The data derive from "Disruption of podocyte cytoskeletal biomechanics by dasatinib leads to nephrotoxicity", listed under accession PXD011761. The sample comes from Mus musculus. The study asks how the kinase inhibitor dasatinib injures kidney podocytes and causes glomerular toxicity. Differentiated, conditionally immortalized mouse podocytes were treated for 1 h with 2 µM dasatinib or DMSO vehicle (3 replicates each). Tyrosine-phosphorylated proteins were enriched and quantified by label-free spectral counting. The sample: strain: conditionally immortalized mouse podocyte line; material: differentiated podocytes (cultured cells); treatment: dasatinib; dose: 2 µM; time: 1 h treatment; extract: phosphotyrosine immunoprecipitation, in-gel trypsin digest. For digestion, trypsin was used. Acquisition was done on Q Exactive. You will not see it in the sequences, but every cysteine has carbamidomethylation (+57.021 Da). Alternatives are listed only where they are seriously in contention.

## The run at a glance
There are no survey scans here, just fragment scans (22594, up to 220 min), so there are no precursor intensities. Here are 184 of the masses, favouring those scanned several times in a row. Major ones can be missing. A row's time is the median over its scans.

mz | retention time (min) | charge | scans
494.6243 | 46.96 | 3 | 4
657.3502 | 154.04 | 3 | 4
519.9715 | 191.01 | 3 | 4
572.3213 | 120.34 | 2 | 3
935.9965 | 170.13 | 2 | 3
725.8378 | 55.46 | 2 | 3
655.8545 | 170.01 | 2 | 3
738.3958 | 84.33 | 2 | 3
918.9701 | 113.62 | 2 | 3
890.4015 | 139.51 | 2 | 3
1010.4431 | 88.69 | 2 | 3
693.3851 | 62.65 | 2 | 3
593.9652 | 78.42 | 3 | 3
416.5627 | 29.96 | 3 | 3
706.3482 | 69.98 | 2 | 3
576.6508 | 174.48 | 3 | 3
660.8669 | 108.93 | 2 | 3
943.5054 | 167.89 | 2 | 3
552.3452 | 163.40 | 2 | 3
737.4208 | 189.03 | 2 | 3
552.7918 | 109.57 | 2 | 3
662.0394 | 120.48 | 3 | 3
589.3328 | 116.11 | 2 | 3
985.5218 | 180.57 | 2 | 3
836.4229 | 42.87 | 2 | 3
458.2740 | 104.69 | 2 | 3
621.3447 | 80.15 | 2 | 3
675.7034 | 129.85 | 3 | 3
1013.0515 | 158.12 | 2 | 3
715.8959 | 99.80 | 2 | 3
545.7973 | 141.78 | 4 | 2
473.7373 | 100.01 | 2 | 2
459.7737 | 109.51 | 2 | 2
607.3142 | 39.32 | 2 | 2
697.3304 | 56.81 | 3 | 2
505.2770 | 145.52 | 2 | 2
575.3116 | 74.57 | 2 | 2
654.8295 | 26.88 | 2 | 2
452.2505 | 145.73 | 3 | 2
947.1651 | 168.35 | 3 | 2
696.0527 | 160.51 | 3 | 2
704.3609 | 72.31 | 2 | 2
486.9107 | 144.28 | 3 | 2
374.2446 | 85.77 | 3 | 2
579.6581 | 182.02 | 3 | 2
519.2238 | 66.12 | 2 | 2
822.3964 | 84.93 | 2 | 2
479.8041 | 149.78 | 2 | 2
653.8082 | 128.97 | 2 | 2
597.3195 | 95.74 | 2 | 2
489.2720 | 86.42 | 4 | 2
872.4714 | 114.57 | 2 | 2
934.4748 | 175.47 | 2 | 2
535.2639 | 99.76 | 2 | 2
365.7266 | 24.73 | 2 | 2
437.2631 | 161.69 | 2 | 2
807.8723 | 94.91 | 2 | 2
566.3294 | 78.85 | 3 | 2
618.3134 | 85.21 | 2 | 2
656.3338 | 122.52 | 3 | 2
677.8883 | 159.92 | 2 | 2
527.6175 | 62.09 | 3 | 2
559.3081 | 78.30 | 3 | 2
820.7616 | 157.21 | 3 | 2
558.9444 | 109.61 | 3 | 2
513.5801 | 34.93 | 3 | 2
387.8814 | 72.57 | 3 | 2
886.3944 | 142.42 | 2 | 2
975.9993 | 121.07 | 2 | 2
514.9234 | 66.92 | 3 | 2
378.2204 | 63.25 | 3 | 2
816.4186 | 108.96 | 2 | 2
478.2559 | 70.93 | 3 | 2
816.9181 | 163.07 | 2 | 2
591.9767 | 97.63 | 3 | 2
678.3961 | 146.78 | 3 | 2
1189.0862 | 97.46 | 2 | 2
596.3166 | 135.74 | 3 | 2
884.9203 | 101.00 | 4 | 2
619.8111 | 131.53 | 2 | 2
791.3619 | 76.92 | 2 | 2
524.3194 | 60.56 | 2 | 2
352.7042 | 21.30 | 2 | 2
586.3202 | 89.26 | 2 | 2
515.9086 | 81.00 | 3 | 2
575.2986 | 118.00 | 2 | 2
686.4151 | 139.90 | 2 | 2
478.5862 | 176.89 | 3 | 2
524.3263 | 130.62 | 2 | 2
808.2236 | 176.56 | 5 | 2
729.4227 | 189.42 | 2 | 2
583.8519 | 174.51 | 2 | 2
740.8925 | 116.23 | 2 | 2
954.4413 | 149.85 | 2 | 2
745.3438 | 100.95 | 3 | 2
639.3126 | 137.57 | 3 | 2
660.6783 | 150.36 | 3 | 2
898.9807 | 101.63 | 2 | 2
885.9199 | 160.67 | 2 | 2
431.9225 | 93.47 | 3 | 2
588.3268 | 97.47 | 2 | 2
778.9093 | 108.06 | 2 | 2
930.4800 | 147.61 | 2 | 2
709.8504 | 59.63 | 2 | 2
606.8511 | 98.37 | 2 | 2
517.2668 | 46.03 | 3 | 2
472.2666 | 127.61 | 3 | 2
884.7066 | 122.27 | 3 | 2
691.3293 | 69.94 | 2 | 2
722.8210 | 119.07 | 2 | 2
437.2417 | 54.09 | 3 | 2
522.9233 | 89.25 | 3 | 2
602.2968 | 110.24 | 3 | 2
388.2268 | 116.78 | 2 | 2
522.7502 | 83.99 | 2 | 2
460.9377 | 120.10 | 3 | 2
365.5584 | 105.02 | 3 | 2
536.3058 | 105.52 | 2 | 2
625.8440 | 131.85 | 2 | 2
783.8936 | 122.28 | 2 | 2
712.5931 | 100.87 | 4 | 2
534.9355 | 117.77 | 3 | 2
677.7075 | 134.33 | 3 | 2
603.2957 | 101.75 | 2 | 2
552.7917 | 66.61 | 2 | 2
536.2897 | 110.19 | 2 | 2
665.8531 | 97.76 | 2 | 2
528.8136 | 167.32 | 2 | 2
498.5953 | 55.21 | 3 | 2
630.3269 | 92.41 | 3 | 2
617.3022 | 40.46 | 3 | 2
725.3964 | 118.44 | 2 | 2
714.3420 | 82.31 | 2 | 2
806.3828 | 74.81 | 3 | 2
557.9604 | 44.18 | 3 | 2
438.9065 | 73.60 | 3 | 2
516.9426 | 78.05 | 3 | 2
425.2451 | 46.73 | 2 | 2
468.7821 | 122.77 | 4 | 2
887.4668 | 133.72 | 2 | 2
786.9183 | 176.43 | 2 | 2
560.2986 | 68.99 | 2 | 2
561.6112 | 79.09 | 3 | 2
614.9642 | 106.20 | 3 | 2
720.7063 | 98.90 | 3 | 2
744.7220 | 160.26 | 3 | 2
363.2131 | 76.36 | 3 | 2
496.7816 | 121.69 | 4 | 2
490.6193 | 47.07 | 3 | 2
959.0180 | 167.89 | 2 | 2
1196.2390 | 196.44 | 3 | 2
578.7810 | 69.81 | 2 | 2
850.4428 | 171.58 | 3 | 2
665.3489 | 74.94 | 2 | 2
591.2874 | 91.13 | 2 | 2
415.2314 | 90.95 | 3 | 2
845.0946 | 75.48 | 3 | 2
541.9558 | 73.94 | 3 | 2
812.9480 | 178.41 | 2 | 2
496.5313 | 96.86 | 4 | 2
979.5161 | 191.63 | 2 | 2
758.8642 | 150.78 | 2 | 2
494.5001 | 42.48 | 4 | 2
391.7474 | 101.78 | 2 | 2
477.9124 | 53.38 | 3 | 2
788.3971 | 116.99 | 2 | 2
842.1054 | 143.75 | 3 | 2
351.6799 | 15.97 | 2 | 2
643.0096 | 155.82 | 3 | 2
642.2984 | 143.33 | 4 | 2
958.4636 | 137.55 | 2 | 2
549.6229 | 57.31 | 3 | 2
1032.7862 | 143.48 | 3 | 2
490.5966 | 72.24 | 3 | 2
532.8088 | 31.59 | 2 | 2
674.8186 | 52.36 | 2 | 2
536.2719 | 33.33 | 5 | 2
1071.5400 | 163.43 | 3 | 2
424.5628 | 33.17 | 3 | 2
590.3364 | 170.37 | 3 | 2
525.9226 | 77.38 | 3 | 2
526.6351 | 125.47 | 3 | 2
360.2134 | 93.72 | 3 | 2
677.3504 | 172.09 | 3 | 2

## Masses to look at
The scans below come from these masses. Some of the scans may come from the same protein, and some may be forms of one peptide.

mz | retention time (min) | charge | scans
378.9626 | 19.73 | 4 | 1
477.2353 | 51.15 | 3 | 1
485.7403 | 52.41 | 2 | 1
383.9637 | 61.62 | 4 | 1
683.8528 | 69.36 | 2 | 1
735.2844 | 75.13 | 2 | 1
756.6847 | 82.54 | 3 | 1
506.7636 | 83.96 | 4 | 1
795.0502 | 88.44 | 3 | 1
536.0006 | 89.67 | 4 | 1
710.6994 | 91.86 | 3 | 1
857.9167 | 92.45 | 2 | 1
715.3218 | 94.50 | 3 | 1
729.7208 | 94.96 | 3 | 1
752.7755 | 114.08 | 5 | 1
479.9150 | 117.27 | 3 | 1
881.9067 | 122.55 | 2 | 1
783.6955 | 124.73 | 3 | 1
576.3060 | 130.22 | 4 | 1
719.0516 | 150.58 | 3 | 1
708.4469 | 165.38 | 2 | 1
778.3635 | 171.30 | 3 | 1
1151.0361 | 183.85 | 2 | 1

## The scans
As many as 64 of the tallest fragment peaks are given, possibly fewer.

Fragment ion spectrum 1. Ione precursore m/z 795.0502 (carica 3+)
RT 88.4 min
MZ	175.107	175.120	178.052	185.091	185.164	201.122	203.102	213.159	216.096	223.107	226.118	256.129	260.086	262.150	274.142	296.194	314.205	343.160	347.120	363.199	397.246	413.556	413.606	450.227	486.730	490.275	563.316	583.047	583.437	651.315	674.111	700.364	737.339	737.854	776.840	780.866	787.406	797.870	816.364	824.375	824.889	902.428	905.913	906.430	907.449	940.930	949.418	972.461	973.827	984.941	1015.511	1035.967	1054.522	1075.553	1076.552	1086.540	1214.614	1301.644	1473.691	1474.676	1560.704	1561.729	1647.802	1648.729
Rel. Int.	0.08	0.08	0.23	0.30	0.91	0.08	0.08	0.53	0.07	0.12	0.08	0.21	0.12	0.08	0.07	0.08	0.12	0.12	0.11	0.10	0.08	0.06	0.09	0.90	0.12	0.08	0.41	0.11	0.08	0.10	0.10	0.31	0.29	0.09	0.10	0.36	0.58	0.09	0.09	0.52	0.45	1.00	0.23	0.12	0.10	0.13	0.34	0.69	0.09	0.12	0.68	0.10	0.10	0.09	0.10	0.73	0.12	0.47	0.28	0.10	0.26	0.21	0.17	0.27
Interpreted peaks:
175.120	y1
262.150	y2
363.199	y3
450.227	y4
563.316	y5
700.364	y6
787.406	y7
902.428	y8
1015.511	y9
1086.540	y10
1214.614	y11
1301.644	y12
651.315	y12++
1473.691	y14
737.339	y14++
1560.704	y15
780.866	y15++
824.375	y16++
905.913	y17++
949.418	y18++
984.941	y19++
213.159	b2
314.205	b3
940.930	y18-NH3++
296.194	b3-H2O
397.246	b4-H2O
185.164	a2
175.107	internal-TT-CO
185.091	internal-TT-H2O
201.122	internal-VT
203.102	internal-TT
216.096	internal-SQ
260.086	internal-SGD
347.120	internal-SSGD
Hits:
1) LVTTASYSSGDSQAIDSHISTSR: 99%
Source protein: SUN domain-containing protein 1 (Sun1, Q9D666)

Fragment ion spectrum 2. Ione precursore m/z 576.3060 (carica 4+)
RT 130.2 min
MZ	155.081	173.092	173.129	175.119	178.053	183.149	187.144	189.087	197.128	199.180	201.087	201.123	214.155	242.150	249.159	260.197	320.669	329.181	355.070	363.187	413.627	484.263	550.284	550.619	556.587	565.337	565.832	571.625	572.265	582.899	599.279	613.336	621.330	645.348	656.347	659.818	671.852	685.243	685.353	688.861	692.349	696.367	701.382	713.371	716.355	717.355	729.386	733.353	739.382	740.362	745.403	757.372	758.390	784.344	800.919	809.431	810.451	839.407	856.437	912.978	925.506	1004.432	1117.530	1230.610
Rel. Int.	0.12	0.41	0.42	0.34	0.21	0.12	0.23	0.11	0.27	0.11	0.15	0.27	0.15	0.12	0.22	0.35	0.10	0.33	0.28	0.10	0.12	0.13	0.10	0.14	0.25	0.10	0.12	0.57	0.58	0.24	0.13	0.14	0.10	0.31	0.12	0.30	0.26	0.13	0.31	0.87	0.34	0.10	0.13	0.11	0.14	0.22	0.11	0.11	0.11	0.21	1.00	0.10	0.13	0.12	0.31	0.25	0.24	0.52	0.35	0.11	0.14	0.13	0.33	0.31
Interpreted peaks:
260.197	y2
187.144	y3++
565.337	y9++
645.348	y10++
688.861	y11++
745.403	y12++
809.431	y13++
701.382	y17+++
201.087	b2
329.181	b3
572.265	b5
685.353	b6
800.919	y13-NH3++
173.092	a2
Hits:
1) AEKDQLQLSCTELRQELLK: 99%
Source protein: Cytospin-B (Specc1, Q5SXY1)

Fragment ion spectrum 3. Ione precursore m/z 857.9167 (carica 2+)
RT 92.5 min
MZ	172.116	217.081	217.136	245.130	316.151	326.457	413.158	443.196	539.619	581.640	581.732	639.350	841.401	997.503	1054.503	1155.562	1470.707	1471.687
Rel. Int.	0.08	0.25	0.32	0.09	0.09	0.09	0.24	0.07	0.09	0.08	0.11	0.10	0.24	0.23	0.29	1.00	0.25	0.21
Interpreted peaks:
639.350	y5
841.401	y7
997.503	y9
1054.503	y10
1155.562	y11
1470.707	y14
245.130	b2
443.196	b4-H2O
217.136	a2
217.081	internal-SE
316.151	internal-SEV
Hits:
1) MISEVTGGVSDTISYR: 90%
Source protein: Allograft inflammatory factor 1-like (Aif1l, Q9EQX4)

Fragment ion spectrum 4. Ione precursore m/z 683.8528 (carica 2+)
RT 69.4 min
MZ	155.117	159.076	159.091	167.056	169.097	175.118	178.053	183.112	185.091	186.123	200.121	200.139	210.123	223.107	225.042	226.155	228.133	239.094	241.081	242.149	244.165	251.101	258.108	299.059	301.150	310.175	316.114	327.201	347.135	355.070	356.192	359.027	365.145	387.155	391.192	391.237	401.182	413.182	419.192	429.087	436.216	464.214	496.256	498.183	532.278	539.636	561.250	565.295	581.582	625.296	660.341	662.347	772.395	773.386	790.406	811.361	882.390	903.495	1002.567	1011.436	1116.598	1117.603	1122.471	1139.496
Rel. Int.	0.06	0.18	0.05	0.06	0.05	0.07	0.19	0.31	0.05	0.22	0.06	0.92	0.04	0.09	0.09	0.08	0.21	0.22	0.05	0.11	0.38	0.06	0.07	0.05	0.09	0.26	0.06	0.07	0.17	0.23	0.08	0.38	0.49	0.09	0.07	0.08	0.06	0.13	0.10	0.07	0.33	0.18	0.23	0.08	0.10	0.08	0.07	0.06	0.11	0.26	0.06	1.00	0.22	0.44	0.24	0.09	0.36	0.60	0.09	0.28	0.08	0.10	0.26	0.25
Interpreted peaks:
244.165	y2
391.237	y3
565.295	y5
662.347	y6
790.406	y7
903.495	y8
1002.567	y9
1116.598	y10
251.101	b2
365.145	b3
464.214	b4
226.155	y2-H2O
772.395	y7-H2O
773.386	y7-NH3
347.135	b3-H2O
223.107	a2
436.216	a4
301.150	internal-SNV
327.201	internal-NVI
419.192	internal-PSSF
1117.603	y10 M+1
Hits:
1) YSNVIQPSSFPK: 99%
Source protein: Nucleoporin NUP42 (Nup42, Q8CIC2)

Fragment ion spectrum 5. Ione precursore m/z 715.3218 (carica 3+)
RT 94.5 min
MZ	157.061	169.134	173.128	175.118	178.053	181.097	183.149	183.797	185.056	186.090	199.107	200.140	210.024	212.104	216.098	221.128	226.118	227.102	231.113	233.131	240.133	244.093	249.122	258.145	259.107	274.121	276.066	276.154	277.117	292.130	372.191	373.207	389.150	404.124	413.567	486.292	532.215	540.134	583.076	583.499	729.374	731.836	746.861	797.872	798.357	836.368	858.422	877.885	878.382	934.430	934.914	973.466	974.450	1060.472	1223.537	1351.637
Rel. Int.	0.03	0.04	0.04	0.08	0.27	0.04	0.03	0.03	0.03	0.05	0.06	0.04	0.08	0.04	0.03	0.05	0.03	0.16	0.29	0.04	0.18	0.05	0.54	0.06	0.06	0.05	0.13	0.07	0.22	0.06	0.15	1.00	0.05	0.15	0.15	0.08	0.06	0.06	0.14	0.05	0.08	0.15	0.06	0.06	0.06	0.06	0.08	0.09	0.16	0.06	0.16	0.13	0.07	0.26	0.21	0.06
Interpreted peaks:
276.154	y2
373.207	y3
486.292	y4
729.374	y6
858.422	y7
973.466	y8
1060.472	y9
1223.537	y10
1351.637	y11
797.872	y13++
877.885	y14++
934.430	y15++
277.117	b2
934.914	b15++
258.145	y2-H2O
731.836	y12-NH3++
259.107	b2-H2O
372.191	b3-H2O
532.215	b4-H2O
249.122	a2
199.107	internal-PE-CO
216.098	internal-DQ-CO
227.102	internal-PE
244.093	internal-DQ
274.121	internal-LC
276.066	internal-CD
389.150	internal-LCD
404.124	internal-CDQ
878.382	y14++ M+1
Hits:
1) EFLCDQKYSDEENLPEK: 99%
Source protein: Allograft inflammatory factor 1-like (Aif1l, Q9EQX4)

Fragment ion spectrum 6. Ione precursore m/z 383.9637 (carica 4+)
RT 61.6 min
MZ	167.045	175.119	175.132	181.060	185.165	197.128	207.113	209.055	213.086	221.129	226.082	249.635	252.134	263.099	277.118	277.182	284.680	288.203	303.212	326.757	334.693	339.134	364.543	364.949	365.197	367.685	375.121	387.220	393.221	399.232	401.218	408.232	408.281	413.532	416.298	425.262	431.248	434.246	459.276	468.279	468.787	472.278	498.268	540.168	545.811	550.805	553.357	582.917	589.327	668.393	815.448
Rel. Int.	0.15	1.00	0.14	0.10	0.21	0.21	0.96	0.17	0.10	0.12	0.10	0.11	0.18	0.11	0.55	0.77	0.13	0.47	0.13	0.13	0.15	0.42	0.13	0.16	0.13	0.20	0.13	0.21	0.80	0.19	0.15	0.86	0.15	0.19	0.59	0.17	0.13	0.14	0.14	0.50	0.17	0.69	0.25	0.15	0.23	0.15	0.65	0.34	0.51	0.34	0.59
Interpreted peaks:
303.212	y2
416.298	y3
553.357	y4
277.182	y4++
334.693	y5++
815.448	y6
408.232	y6++
472.278	y7++
545.811	y8++
589.327	y9++
393.221	y9+++
226.082	b2-NH3
Hits:
1) NQISFKFDHLRK: 99%
Source protein: F-actin-capping protein subunit alpha-1 (Capza1, P47753)

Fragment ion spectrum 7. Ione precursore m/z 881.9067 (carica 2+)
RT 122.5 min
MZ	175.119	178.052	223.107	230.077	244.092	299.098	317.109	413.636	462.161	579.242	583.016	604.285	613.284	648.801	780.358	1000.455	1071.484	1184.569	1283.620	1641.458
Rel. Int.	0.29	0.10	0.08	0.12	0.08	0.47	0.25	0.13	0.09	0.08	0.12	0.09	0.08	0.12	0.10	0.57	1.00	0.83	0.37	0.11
Interpreted peaks:
175.119	y1
780.358	y6
1000.455	y8
1071.484	y9
1184.569	y10
230.077	b2
317.109	b3
579.242	b5
299.098	b3-H2O
462.161	b4-H2O
244.092	internal-NE
Hits:
1) DNSYVIAGYYQANER: 99%
Source protein: ER membrane protein complex subunit 8 (Emc8, O70378)

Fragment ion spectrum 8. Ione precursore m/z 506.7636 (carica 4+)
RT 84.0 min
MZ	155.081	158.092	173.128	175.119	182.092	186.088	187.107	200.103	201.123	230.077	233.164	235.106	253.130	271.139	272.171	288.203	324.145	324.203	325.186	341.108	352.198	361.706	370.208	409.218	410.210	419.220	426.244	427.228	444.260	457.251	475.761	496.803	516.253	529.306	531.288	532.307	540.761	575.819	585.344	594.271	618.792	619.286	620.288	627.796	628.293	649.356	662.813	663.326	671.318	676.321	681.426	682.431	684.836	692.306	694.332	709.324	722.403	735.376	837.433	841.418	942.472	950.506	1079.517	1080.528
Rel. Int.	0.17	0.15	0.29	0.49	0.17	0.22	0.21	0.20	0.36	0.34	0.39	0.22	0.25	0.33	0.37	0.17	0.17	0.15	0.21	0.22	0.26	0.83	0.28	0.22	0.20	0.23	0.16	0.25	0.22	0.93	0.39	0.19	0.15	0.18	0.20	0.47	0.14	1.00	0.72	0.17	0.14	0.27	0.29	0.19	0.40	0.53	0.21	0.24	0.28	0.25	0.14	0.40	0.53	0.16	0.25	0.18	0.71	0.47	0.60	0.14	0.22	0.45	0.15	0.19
Interpreted peaks:
175.119	y1
272.171	y2
457.251	y4
585.344	y5
722.403	y6
361.706	y6++
837.433	y7
419.220	y7++
950.506	y8
475.761	y8++
532.307	y9++
575.819	y10++
649.356	y11++
735.376	y13++
200.103	b2
271.139	b3
370.208	b4
427.228	b5
158.092	y1-NH3
182.092	b2-H2O
253.130	b3-H2O
352.198	b4-H2O
409.218	b5-H2O
709.324	b8-H2O
173.128	internal-SL-CO
186.088	internal-GQ
201.123	internal-SL
235.106	internal-FS
Hits:
1) QAAVGQGDFSLLDHKGQPR: 99%
Source protein: Protein SCO2 homolog, mitochondrial (Sco2, Q8VCL2)

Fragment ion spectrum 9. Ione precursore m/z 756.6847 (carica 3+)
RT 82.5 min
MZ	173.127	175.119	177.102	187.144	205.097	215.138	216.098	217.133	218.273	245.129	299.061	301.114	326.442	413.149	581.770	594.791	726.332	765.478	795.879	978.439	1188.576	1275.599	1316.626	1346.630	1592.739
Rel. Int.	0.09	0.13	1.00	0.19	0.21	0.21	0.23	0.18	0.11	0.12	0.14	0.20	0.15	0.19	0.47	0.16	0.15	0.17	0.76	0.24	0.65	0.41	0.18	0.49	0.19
Interpreted peaks:
978.439	y8
1188.576	y10
594.791	y10++
1275.599	y11
1346.630	y12
795.879	y14++
205.097	b2
177.102	a2
216.098	internal-SQ
217.133	internal-PF-CO
245.129	internal-PF
Hits:
1) GFGSSQNPFASPLSDEQKDEK: 90%
Source protein: Nucleoporin NUP42 (Nup42, Q8CIC2)

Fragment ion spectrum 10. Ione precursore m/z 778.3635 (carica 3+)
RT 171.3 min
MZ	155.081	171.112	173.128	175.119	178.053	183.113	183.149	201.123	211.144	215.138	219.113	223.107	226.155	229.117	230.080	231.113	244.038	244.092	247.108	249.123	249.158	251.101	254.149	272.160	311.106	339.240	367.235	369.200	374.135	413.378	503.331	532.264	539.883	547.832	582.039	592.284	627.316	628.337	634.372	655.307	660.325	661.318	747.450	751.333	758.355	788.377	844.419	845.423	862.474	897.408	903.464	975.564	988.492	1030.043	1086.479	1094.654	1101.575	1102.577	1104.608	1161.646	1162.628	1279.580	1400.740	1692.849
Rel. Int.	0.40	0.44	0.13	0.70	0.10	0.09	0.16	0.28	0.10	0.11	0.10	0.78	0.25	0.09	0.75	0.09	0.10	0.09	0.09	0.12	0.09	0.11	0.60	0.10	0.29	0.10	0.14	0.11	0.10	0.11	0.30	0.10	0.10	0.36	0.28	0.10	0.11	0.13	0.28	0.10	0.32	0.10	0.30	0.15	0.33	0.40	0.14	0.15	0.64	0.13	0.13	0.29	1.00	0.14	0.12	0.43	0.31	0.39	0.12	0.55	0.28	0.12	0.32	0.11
Interpreted peaks:
175.119	y1
503.331	y4
634.372	y5
747.450	y6
862.474	y7
975.564	y8
1104.608	y9
1161.646	y10
311.106	b2
247.108	b2-CH4SO
751.333	b6-CH4SO
Hits:
1) YM(+15.99)EFDLNNEGEIDLMSLKR: 99%
Source protein: Allograft inflammatory factor 1-like (Aif1l, Q9EQX4)
Further peaks fit a co-eluting peptide: GLTPGVIYEGQLISIQQYGHR/3 at m/z 777.08, with b2 171.112, b3 272.160, y3 369.200, y4 532.264, y5 660.325, y6 788.377, y8 988.492, y9 1101.575

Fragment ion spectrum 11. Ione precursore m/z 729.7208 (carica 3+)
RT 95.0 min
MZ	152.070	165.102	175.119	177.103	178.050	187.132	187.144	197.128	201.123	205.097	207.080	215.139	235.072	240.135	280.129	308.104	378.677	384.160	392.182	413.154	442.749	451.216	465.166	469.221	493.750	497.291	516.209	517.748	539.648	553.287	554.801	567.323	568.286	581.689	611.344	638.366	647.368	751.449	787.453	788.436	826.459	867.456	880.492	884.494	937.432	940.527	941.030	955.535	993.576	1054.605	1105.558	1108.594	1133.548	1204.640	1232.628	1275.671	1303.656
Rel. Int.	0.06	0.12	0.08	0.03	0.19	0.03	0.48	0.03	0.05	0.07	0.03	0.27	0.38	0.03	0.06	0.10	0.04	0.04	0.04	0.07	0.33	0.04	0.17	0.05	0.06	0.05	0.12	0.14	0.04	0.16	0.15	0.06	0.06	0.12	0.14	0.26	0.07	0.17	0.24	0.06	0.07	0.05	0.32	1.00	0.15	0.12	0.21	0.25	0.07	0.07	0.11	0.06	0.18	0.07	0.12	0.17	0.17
Interpreted peaks:
175.119	y1
787.453	y7
884.494	y8
442.749	y8++
955.535	y9
1054.605	y10
940.527	y18++
308.104	b2
937.432	b8
469.221	b8++
517.748	b9++
1133.548	b10
1232.628	b11
1303.656	b12
867.456	y8-NH3
1105.558	a10
1275.671	a12
941.030	y18++ M+1
Hits:
1) FCGTFRPAPVVAPGNQVTLR: 90%
Source protein: Procollagen C-endopeptidase enhancer 1 (Pcolce, Q61398)

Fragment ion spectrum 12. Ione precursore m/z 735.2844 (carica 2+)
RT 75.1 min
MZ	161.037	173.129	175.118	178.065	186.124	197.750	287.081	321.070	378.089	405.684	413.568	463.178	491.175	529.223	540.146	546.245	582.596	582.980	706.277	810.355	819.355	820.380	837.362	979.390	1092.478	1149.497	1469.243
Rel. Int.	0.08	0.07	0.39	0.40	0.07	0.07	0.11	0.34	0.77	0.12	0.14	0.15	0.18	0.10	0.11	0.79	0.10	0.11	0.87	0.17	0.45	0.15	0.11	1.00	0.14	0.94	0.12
Interpreted peaks:
175.118	y1
546.245	y4
706.277	y5
819.355	y6
979.390	y7
1092.478	y8
1149.497	y9
321.070	b2
378.089	b3
491.175	b4
529.223	y4-NH3
463.178	a4
Hits:
1) CCGLCICPCNR: 99%
Source protein: Synaptosomal-associated protein 23 (Snap23, O09044)

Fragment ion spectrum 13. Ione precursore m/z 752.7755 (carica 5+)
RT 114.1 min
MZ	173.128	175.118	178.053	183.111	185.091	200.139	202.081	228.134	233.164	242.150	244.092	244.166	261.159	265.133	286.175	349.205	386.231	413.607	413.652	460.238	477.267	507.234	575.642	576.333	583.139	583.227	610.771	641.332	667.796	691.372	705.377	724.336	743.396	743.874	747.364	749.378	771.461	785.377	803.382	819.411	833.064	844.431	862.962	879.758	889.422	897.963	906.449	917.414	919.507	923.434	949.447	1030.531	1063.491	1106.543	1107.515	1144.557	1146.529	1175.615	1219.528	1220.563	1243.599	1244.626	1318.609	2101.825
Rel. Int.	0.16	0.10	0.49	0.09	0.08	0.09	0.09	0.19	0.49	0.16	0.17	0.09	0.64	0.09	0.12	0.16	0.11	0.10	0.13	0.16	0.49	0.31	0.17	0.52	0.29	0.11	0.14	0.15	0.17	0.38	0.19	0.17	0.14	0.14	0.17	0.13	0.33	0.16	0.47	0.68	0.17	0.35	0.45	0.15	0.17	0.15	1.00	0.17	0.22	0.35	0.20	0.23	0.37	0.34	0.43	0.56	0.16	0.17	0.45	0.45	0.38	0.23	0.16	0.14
Interpreted peaks:
349.205	y3
477.267	y4
576.333	y5
705.377	y6
819.411	y7
906.449	y8
242.150	b2
641.332	b5
1219.528	b10
1318.609	b11
460.238	y4-NH3
889.422	y8-NH3
749.378	p-NH3^5
Hits:
1) IQVHYYEDGNVQLVSHKDVQDSVTVSNEVQTTK: 90%
Source protein: F-actin-capping protein subunit alpha-1 (Capza1, P47753)

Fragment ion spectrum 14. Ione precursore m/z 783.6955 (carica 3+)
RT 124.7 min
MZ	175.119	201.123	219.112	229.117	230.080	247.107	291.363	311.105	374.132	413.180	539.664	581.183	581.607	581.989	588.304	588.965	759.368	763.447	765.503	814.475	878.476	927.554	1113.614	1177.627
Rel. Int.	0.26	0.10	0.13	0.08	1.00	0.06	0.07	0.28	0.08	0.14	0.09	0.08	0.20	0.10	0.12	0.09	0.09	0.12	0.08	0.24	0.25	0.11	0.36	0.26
Compared with scan 10, this peptide measures about 16.00 Da heavier. Recurring here: scan 10's b2 and y1. Moved by the same mass: scan 10's y6 to 763.447, y7 to 878.476, y10 to 1177.627.
Interpreted peaks:
175.119	y1
763.447	y6
878.476	y7
1177.627	y10
311.105	b2
814.475	y7-CH4SO
759.368	y13-NH3++
247.107	b2-CH4SO
Hits:
1) YM(+15.99)EFDLNNEGEIDLM(+15.99)SLKR: 90%
Source protein: Allograft inflammatory factor 1-like (Aif1l, Q9EQX4)

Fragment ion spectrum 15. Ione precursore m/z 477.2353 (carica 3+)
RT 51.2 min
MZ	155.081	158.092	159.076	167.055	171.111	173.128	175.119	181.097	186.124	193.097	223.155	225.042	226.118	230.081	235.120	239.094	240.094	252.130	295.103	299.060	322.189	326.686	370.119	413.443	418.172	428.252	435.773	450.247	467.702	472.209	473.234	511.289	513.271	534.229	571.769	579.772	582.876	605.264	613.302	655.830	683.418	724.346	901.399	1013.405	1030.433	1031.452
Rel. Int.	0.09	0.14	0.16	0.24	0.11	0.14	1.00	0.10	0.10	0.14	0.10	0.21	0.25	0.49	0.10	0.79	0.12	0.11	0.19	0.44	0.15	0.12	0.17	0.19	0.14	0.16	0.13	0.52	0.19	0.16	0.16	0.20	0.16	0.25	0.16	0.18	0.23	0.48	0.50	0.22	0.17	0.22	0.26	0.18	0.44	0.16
Interpreted peaks:
175.119	y1
322.189	y2
450.247	y3
613.302	y4
901.399	y6
1030.433	y7
579.772	y8++
159.076	b2
158.092	y1-NH3
724.346	y5-NH3
1013.405	y7-NH3
655.830	y10-H2O++
511.289	b5-H2O
428.252	internal-GIKE
Hits:
1) TGIKECQYQFR: 99%
Source protein: Protein Wnt-5a (Wnt5a, P22725)

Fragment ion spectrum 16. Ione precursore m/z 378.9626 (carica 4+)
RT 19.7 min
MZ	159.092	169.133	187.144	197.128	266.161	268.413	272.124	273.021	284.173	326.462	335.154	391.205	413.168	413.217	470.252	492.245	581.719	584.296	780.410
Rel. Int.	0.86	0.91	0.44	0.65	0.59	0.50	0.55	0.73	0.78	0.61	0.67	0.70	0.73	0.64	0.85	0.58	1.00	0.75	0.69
Interpreted peaks:
284.173	y2
470.252	y3
584.296	y4
780.410	y6
492.245	b4
266.161	y2-H2O
159.092	immonium W
Hits:
1) FKDTIKPVNWHK: 90%
Source protein: Cell cycle control protein 50A (Tmem30a, Q8VEK0)

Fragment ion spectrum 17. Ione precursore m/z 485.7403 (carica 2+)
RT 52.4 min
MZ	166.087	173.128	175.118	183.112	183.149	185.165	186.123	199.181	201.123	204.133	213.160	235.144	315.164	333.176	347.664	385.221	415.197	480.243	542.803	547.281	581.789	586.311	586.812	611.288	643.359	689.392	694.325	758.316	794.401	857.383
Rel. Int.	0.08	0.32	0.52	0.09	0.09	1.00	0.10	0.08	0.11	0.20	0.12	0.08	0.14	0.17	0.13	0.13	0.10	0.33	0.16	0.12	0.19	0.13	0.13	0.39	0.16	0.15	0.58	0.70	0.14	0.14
Interpreted peaks:
204.133	y2
333.176	y3
480.243	y4
611.288	y5
758.316	y6
857.383	y7
213.160	b2
186.123	y2-H2O
315.164	y3-H2O
694.325	y6-CH4SO
185.165	a2
Hits:
1) LVM(+15.99)MFEGK: 95%
Source protein: Allograft inflammatory factor 1-like (Aif1l, Q9EQX4)

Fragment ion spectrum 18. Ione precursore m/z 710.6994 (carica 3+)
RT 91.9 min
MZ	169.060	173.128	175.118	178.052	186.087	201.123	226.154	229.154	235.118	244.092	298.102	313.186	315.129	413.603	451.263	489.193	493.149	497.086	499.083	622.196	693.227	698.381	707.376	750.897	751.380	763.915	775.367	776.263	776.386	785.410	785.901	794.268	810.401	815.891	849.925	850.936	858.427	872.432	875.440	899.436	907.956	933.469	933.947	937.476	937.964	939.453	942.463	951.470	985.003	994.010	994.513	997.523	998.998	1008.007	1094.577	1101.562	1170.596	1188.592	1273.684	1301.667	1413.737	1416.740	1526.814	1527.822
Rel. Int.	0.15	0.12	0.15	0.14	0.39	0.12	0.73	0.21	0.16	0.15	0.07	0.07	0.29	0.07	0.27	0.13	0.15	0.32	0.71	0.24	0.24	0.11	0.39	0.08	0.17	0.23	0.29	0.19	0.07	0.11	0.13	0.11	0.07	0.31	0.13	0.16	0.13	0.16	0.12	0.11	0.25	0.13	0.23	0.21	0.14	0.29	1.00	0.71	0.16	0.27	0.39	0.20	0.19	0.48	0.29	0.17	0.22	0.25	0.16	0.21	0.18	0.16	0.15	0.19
Interpreted peaks:
229.154	y2
997.523	y9
1094.577	y10
1416.740	y14
186.087	b2
315.129	b3
489.193	b5
939.453	b10
815.891	b16++
872.432	b17++
907.956	b18++
951.470	b19++
1008.007	b20++
1301.667	y13-H2O
1526.814	y15-H2O
1527.822	y15-NH3
763.915	y15-H2O++
169.060	b2-NH3
298.102	b3-NH3
899.436	b18-NH3++
942.463	b19-H2O++
998.998	b20-H2O++
173.128	internal-SL-CO
201.123	internal-SL
226.154	internal-PK
244.092	internal-NE
313.186	internal-SPK
451.263	internal-PKPAG
Hits:
1) ANESSPKPAGPPPERDIASLP: 99%
Source protein: Allograft inflammatory factor 1-like (Aif1l, Q9EQX4)

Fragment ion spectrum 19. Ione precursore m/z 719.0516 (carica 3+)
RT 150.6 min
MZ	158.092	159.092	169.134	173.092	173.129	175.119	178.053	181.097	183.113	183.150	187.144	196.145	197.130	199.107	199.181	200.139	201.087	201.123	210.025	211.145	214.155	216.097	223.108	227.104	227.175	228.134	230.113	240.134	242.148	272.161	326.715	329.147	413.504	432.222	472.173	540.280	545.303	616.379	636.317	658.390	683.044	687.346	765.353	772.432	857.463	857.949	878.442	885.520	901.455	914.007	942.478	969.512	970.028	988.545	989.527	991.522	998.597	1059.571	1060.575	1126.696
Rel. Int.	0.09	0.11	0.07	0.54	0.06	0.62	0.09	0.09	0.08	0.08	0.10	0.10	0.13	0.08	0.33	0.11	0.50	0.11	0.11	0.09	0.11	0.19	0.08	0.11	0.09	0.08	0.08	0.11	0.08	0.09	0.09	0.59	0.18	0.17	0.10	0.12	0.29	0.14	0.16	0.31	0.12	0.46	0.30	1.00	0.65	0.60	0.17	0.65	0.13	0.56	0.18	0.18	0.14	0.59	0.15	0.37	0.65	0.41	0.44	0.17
Interpreted peaks:
175.119	y1
432.222	y3
545.303	y4
658.390	y5
772.432	y6
885.520	y7
998.597	y8
1126.696	y9
857.463	y14++
914.007	y15++
201.087	b2
329.147	b3
158.092	y1-NH3
969.512	y16-NH3++
173.092	a2
173.129	internal-LS-CO
183.113	internal-LS-H2O
199.181	internal-LI-CO
200.139	internal-IN-CO
201.123	internal-LS
214.155	internal-QL-CO
216.097	internal-SQ
227.175	internal-LI
228.134	internal-IN
242.148	internal-QL
Hits:
1) AEQLSQENEKLINLLQER: 99%
Source protein: Cytospin-B (Specc1, Q5SXY1)

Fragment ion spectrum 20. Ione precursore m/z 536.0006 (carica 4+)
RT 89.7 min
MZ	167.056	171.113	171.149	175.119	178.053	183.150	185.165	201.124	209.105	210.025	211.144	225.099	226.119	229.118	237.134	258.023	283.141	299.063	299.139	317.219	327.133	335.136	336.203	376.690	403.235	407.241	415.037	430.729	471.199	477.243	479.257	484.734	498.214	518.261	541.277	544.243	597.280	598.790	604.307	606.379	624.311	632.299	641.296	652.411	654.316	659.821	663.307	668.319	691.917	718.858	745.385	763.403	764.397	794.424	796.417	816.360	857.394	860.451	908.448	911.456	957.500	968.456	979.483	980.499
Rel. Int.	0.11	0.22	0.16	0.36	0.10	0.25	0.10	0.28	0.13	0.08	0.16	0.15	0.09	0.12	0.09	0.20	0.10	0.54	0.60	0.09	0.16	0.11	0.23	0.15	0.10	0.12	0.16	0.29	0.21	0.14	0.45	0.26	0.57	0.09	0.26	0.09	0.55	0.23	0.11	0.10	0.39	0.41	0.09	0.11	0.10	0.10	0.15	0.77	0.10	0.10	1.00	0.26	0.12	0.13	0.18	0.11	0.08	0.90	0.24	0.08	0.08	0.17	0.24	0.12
Interpreted peaks:
175.119	y1
498.214	y3
597.280	y4
299.139	y4++
668.319	y5
796.417	y6
968.456	y8
484.734	y8++
541.277	y9++
598.790	y10++
663.307	y11++
336.203	b3
407.241	b4
816.360	b7
654.316	y11-H2O++
171.149	a2
471.199	internal-HAFD
Hits:
1) VVHAFDM(+15.99)EDLGDKAVYCR: 99%
Source protein: CDGSH iron-sulfur domain-containing protein 1 (Cisd1, Q91WS0)

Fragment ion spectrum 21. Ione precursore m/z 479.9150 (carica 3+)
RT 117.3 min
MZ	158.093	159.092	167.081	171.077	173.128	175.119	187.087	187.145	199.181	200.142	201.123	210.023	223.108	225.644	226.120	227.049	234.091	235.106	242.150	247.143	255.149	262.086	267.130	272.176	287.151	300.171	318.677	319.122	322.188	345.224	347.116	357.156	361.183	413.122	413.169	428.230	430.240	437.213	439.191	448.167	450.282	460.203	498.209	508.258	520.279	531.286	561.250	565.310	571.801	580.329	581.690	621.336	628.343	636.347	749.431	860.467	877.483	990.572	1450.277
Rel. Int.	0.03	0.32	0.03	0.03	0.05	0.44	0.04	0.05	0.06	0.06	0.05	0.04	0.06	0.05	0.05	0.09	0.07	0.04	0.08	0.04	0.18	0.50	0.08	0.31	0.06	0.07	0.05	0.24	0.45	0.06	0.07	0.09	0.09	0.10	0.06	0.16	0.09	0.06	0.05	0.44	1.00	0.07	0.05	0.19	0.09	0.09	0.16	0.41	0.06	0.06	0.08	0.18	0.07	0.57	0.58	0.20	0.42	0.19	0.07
Interpreted peaks:
450.282	y3
225.644	y3++
565.310	y4
636.347	y5
318.677	y5++
749.431	y6
877.483	y7
990.572	y8
262.086	b2
448.167	b3
561.250	b4
860.467	y7-NH3
430.240	y7-H2O++
234.091	a2
242.150	internal-LQ
272.176	internal-WL-CO
300.171	internal-WL
319.122	internal-CW-CO
347.116	internal-CW
428.230	internal-WLQ
460.203	internal-CWL
159.092	immonium W
Hits:
1) TCWLQLADFRK: 99%
Source protein: Protein Wnt-5a (Wnt5a, P22725)

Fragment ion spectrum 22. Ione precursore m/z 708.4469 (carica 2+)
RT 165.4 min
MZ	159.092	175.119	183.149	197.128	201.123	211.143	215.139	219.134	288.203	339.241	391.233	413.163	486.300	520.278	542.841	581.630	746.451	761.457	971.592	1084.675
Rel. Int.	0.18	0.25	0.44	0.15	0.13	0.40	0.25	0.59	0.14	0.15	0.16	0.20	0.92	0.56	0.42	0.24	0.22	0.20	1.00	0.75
Interpreted peaks:
219.134	y2
211.143	b2
971.592	b9
486.300	b9++
1084.675	b10
542.841	b10++
201.123	y2-H2O
183.149	a2
197.128	internal-PV
215.139	internal-LT
339.241	internal-PLK
391.233	internal-PPPV
520.278	internal-PPPVE
Hits:
1) IPLKPPPVELLTV: 90%
Source protein: Nucleoporin NUP42 (Nup42, Q8CIC2)

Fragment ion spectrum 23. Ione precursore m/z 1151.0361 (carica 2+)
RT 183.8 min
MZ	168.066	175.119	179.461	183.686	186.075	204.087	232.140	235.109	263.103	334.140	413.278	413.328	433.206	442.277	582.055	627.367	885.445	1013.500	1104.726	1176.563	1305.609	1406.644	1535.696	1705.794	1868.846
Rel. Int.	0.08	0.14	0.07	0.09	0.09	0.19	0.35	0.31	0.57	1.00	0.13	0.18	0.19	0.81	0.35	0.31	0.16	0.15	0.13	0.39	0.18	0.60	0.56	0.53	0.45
Interpreted peaks:
175.119	y1
232.140	y2
442.277	y4
885.445	y8
1013.500	y9
1176.563	y10
1305.609	y11
1406.644	y12
1535.696	y13
1705.794	y15
1868.846	y16
263.103	b2
334.140	b3
433.206	b4
235.109	a2
Hits:
1) DFAVYGLETEYQEEGQPLGR: 99%
Source protein: SUN domain-containing protein 1 (Sun1, Q9D666)

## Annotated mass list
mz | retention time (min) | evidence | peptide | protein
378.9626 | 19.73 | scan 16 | FKDTIKPVNWHK | Tmem30a
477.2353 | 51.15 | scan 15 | TGIKECQYQFR | Wnt5a
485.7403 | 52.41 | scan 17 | LVM(+15.99)MFEGK | Aif1l
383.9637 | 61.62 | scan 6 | NQISFKFDHLRK | Capza1
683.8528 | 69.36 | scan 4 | YSNVIQPSSFPK | Nup42
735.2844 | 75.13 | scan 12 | CCGLCICPCNR | Snap23
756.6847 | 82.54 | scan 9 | GFGSSQNPFASPLSDEQKDEK | Nup42
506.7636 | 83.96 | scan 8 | QAAVGQGDFSLLDHKGQPR | Sco2
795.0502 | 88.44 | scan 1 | LVTTASYSSGDSQAIDSHISTSR | Sun1
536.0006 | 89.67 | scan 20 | VVHAFDM(+15.99)EDLGDKAVYCR | Cisd1
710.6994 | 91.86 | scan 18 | ANESSPKPAGPPPERDIASLP | Aif1l
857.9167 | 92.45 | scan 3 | MISEVTGGVSDTISYR | Aif1l
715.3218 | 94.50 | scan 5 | EFLCDQKYSDEENLPEK | Aif1l
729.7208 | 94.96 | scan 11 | FCGTFRPAPVVAPGNQVTLR | Pcolce
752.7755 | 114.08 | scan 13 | IQVHYYEDGNVQLVSHKDVQDSVTVSNEVQTTK | Capza1
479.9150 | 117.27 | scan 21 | TCWLQLADFRK | Wnt5a
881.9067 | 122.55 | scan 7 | DNSYVIAGYYQANER | Emc8
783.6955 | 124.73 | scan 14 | YM(+15.99)EFDLNNEGEIDLM(+15.99)SLKR | Aif1l
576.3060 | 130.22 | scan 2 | AEKDQLQLSCTELRQELLK | Specc1
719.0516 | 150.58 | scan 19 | AEQLSQENEKLINLLQER | Specc1
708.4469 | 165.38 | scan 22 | IPLKPPPVELLTV | Nup42
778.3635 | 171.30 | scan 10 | YM(+15.99)EFDLNNEGEIDLMSLKR | Aif1l
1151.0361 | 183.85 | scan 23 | DFAVYGLETEYQEEGQPLGR | Sun1

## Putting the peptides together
- Scans 1 and 23: 2 peptides of SUN domain-containing protein 1 (Sun1, Q9D666). These scans cover residues 58-80 and 841-860 of its 913 residues.
- Scans 2 and 19: 2 peptides of Cytospin-B (Specc1, Q5SXY1). These scans cover residues 432-449 and 589-607 of its 1067 residues.
- Scans 3, 5, 10, 14, 17 and 18: 5 peptides of Allograft inflammatory factor 1-like (Aif1l, Q9EQX4). These scans cover residues 32-48, 56-74, 91-106 and 122-150 of its 150 residues.
- Scans 4, 9 and 22: 3 peptides of Nucleoporin NUP42 (Nup42, Q8CIC2). These scans cover residues 56-67, 94-114 and 408-420 of its 420 residues.
- Scans 6 and 13: 2 peptides of F-actin-capping protein subunit alpha-1 (Capza1, P47753). These scans cover residues 92-103 and 194-226 of its 286 residues.
- Scans 15 and 21: 2 peptides of Protein Wnt-5a (Wnt5a, P22725). These scans cover residues 99-109 and 251-261 of its 380 residues.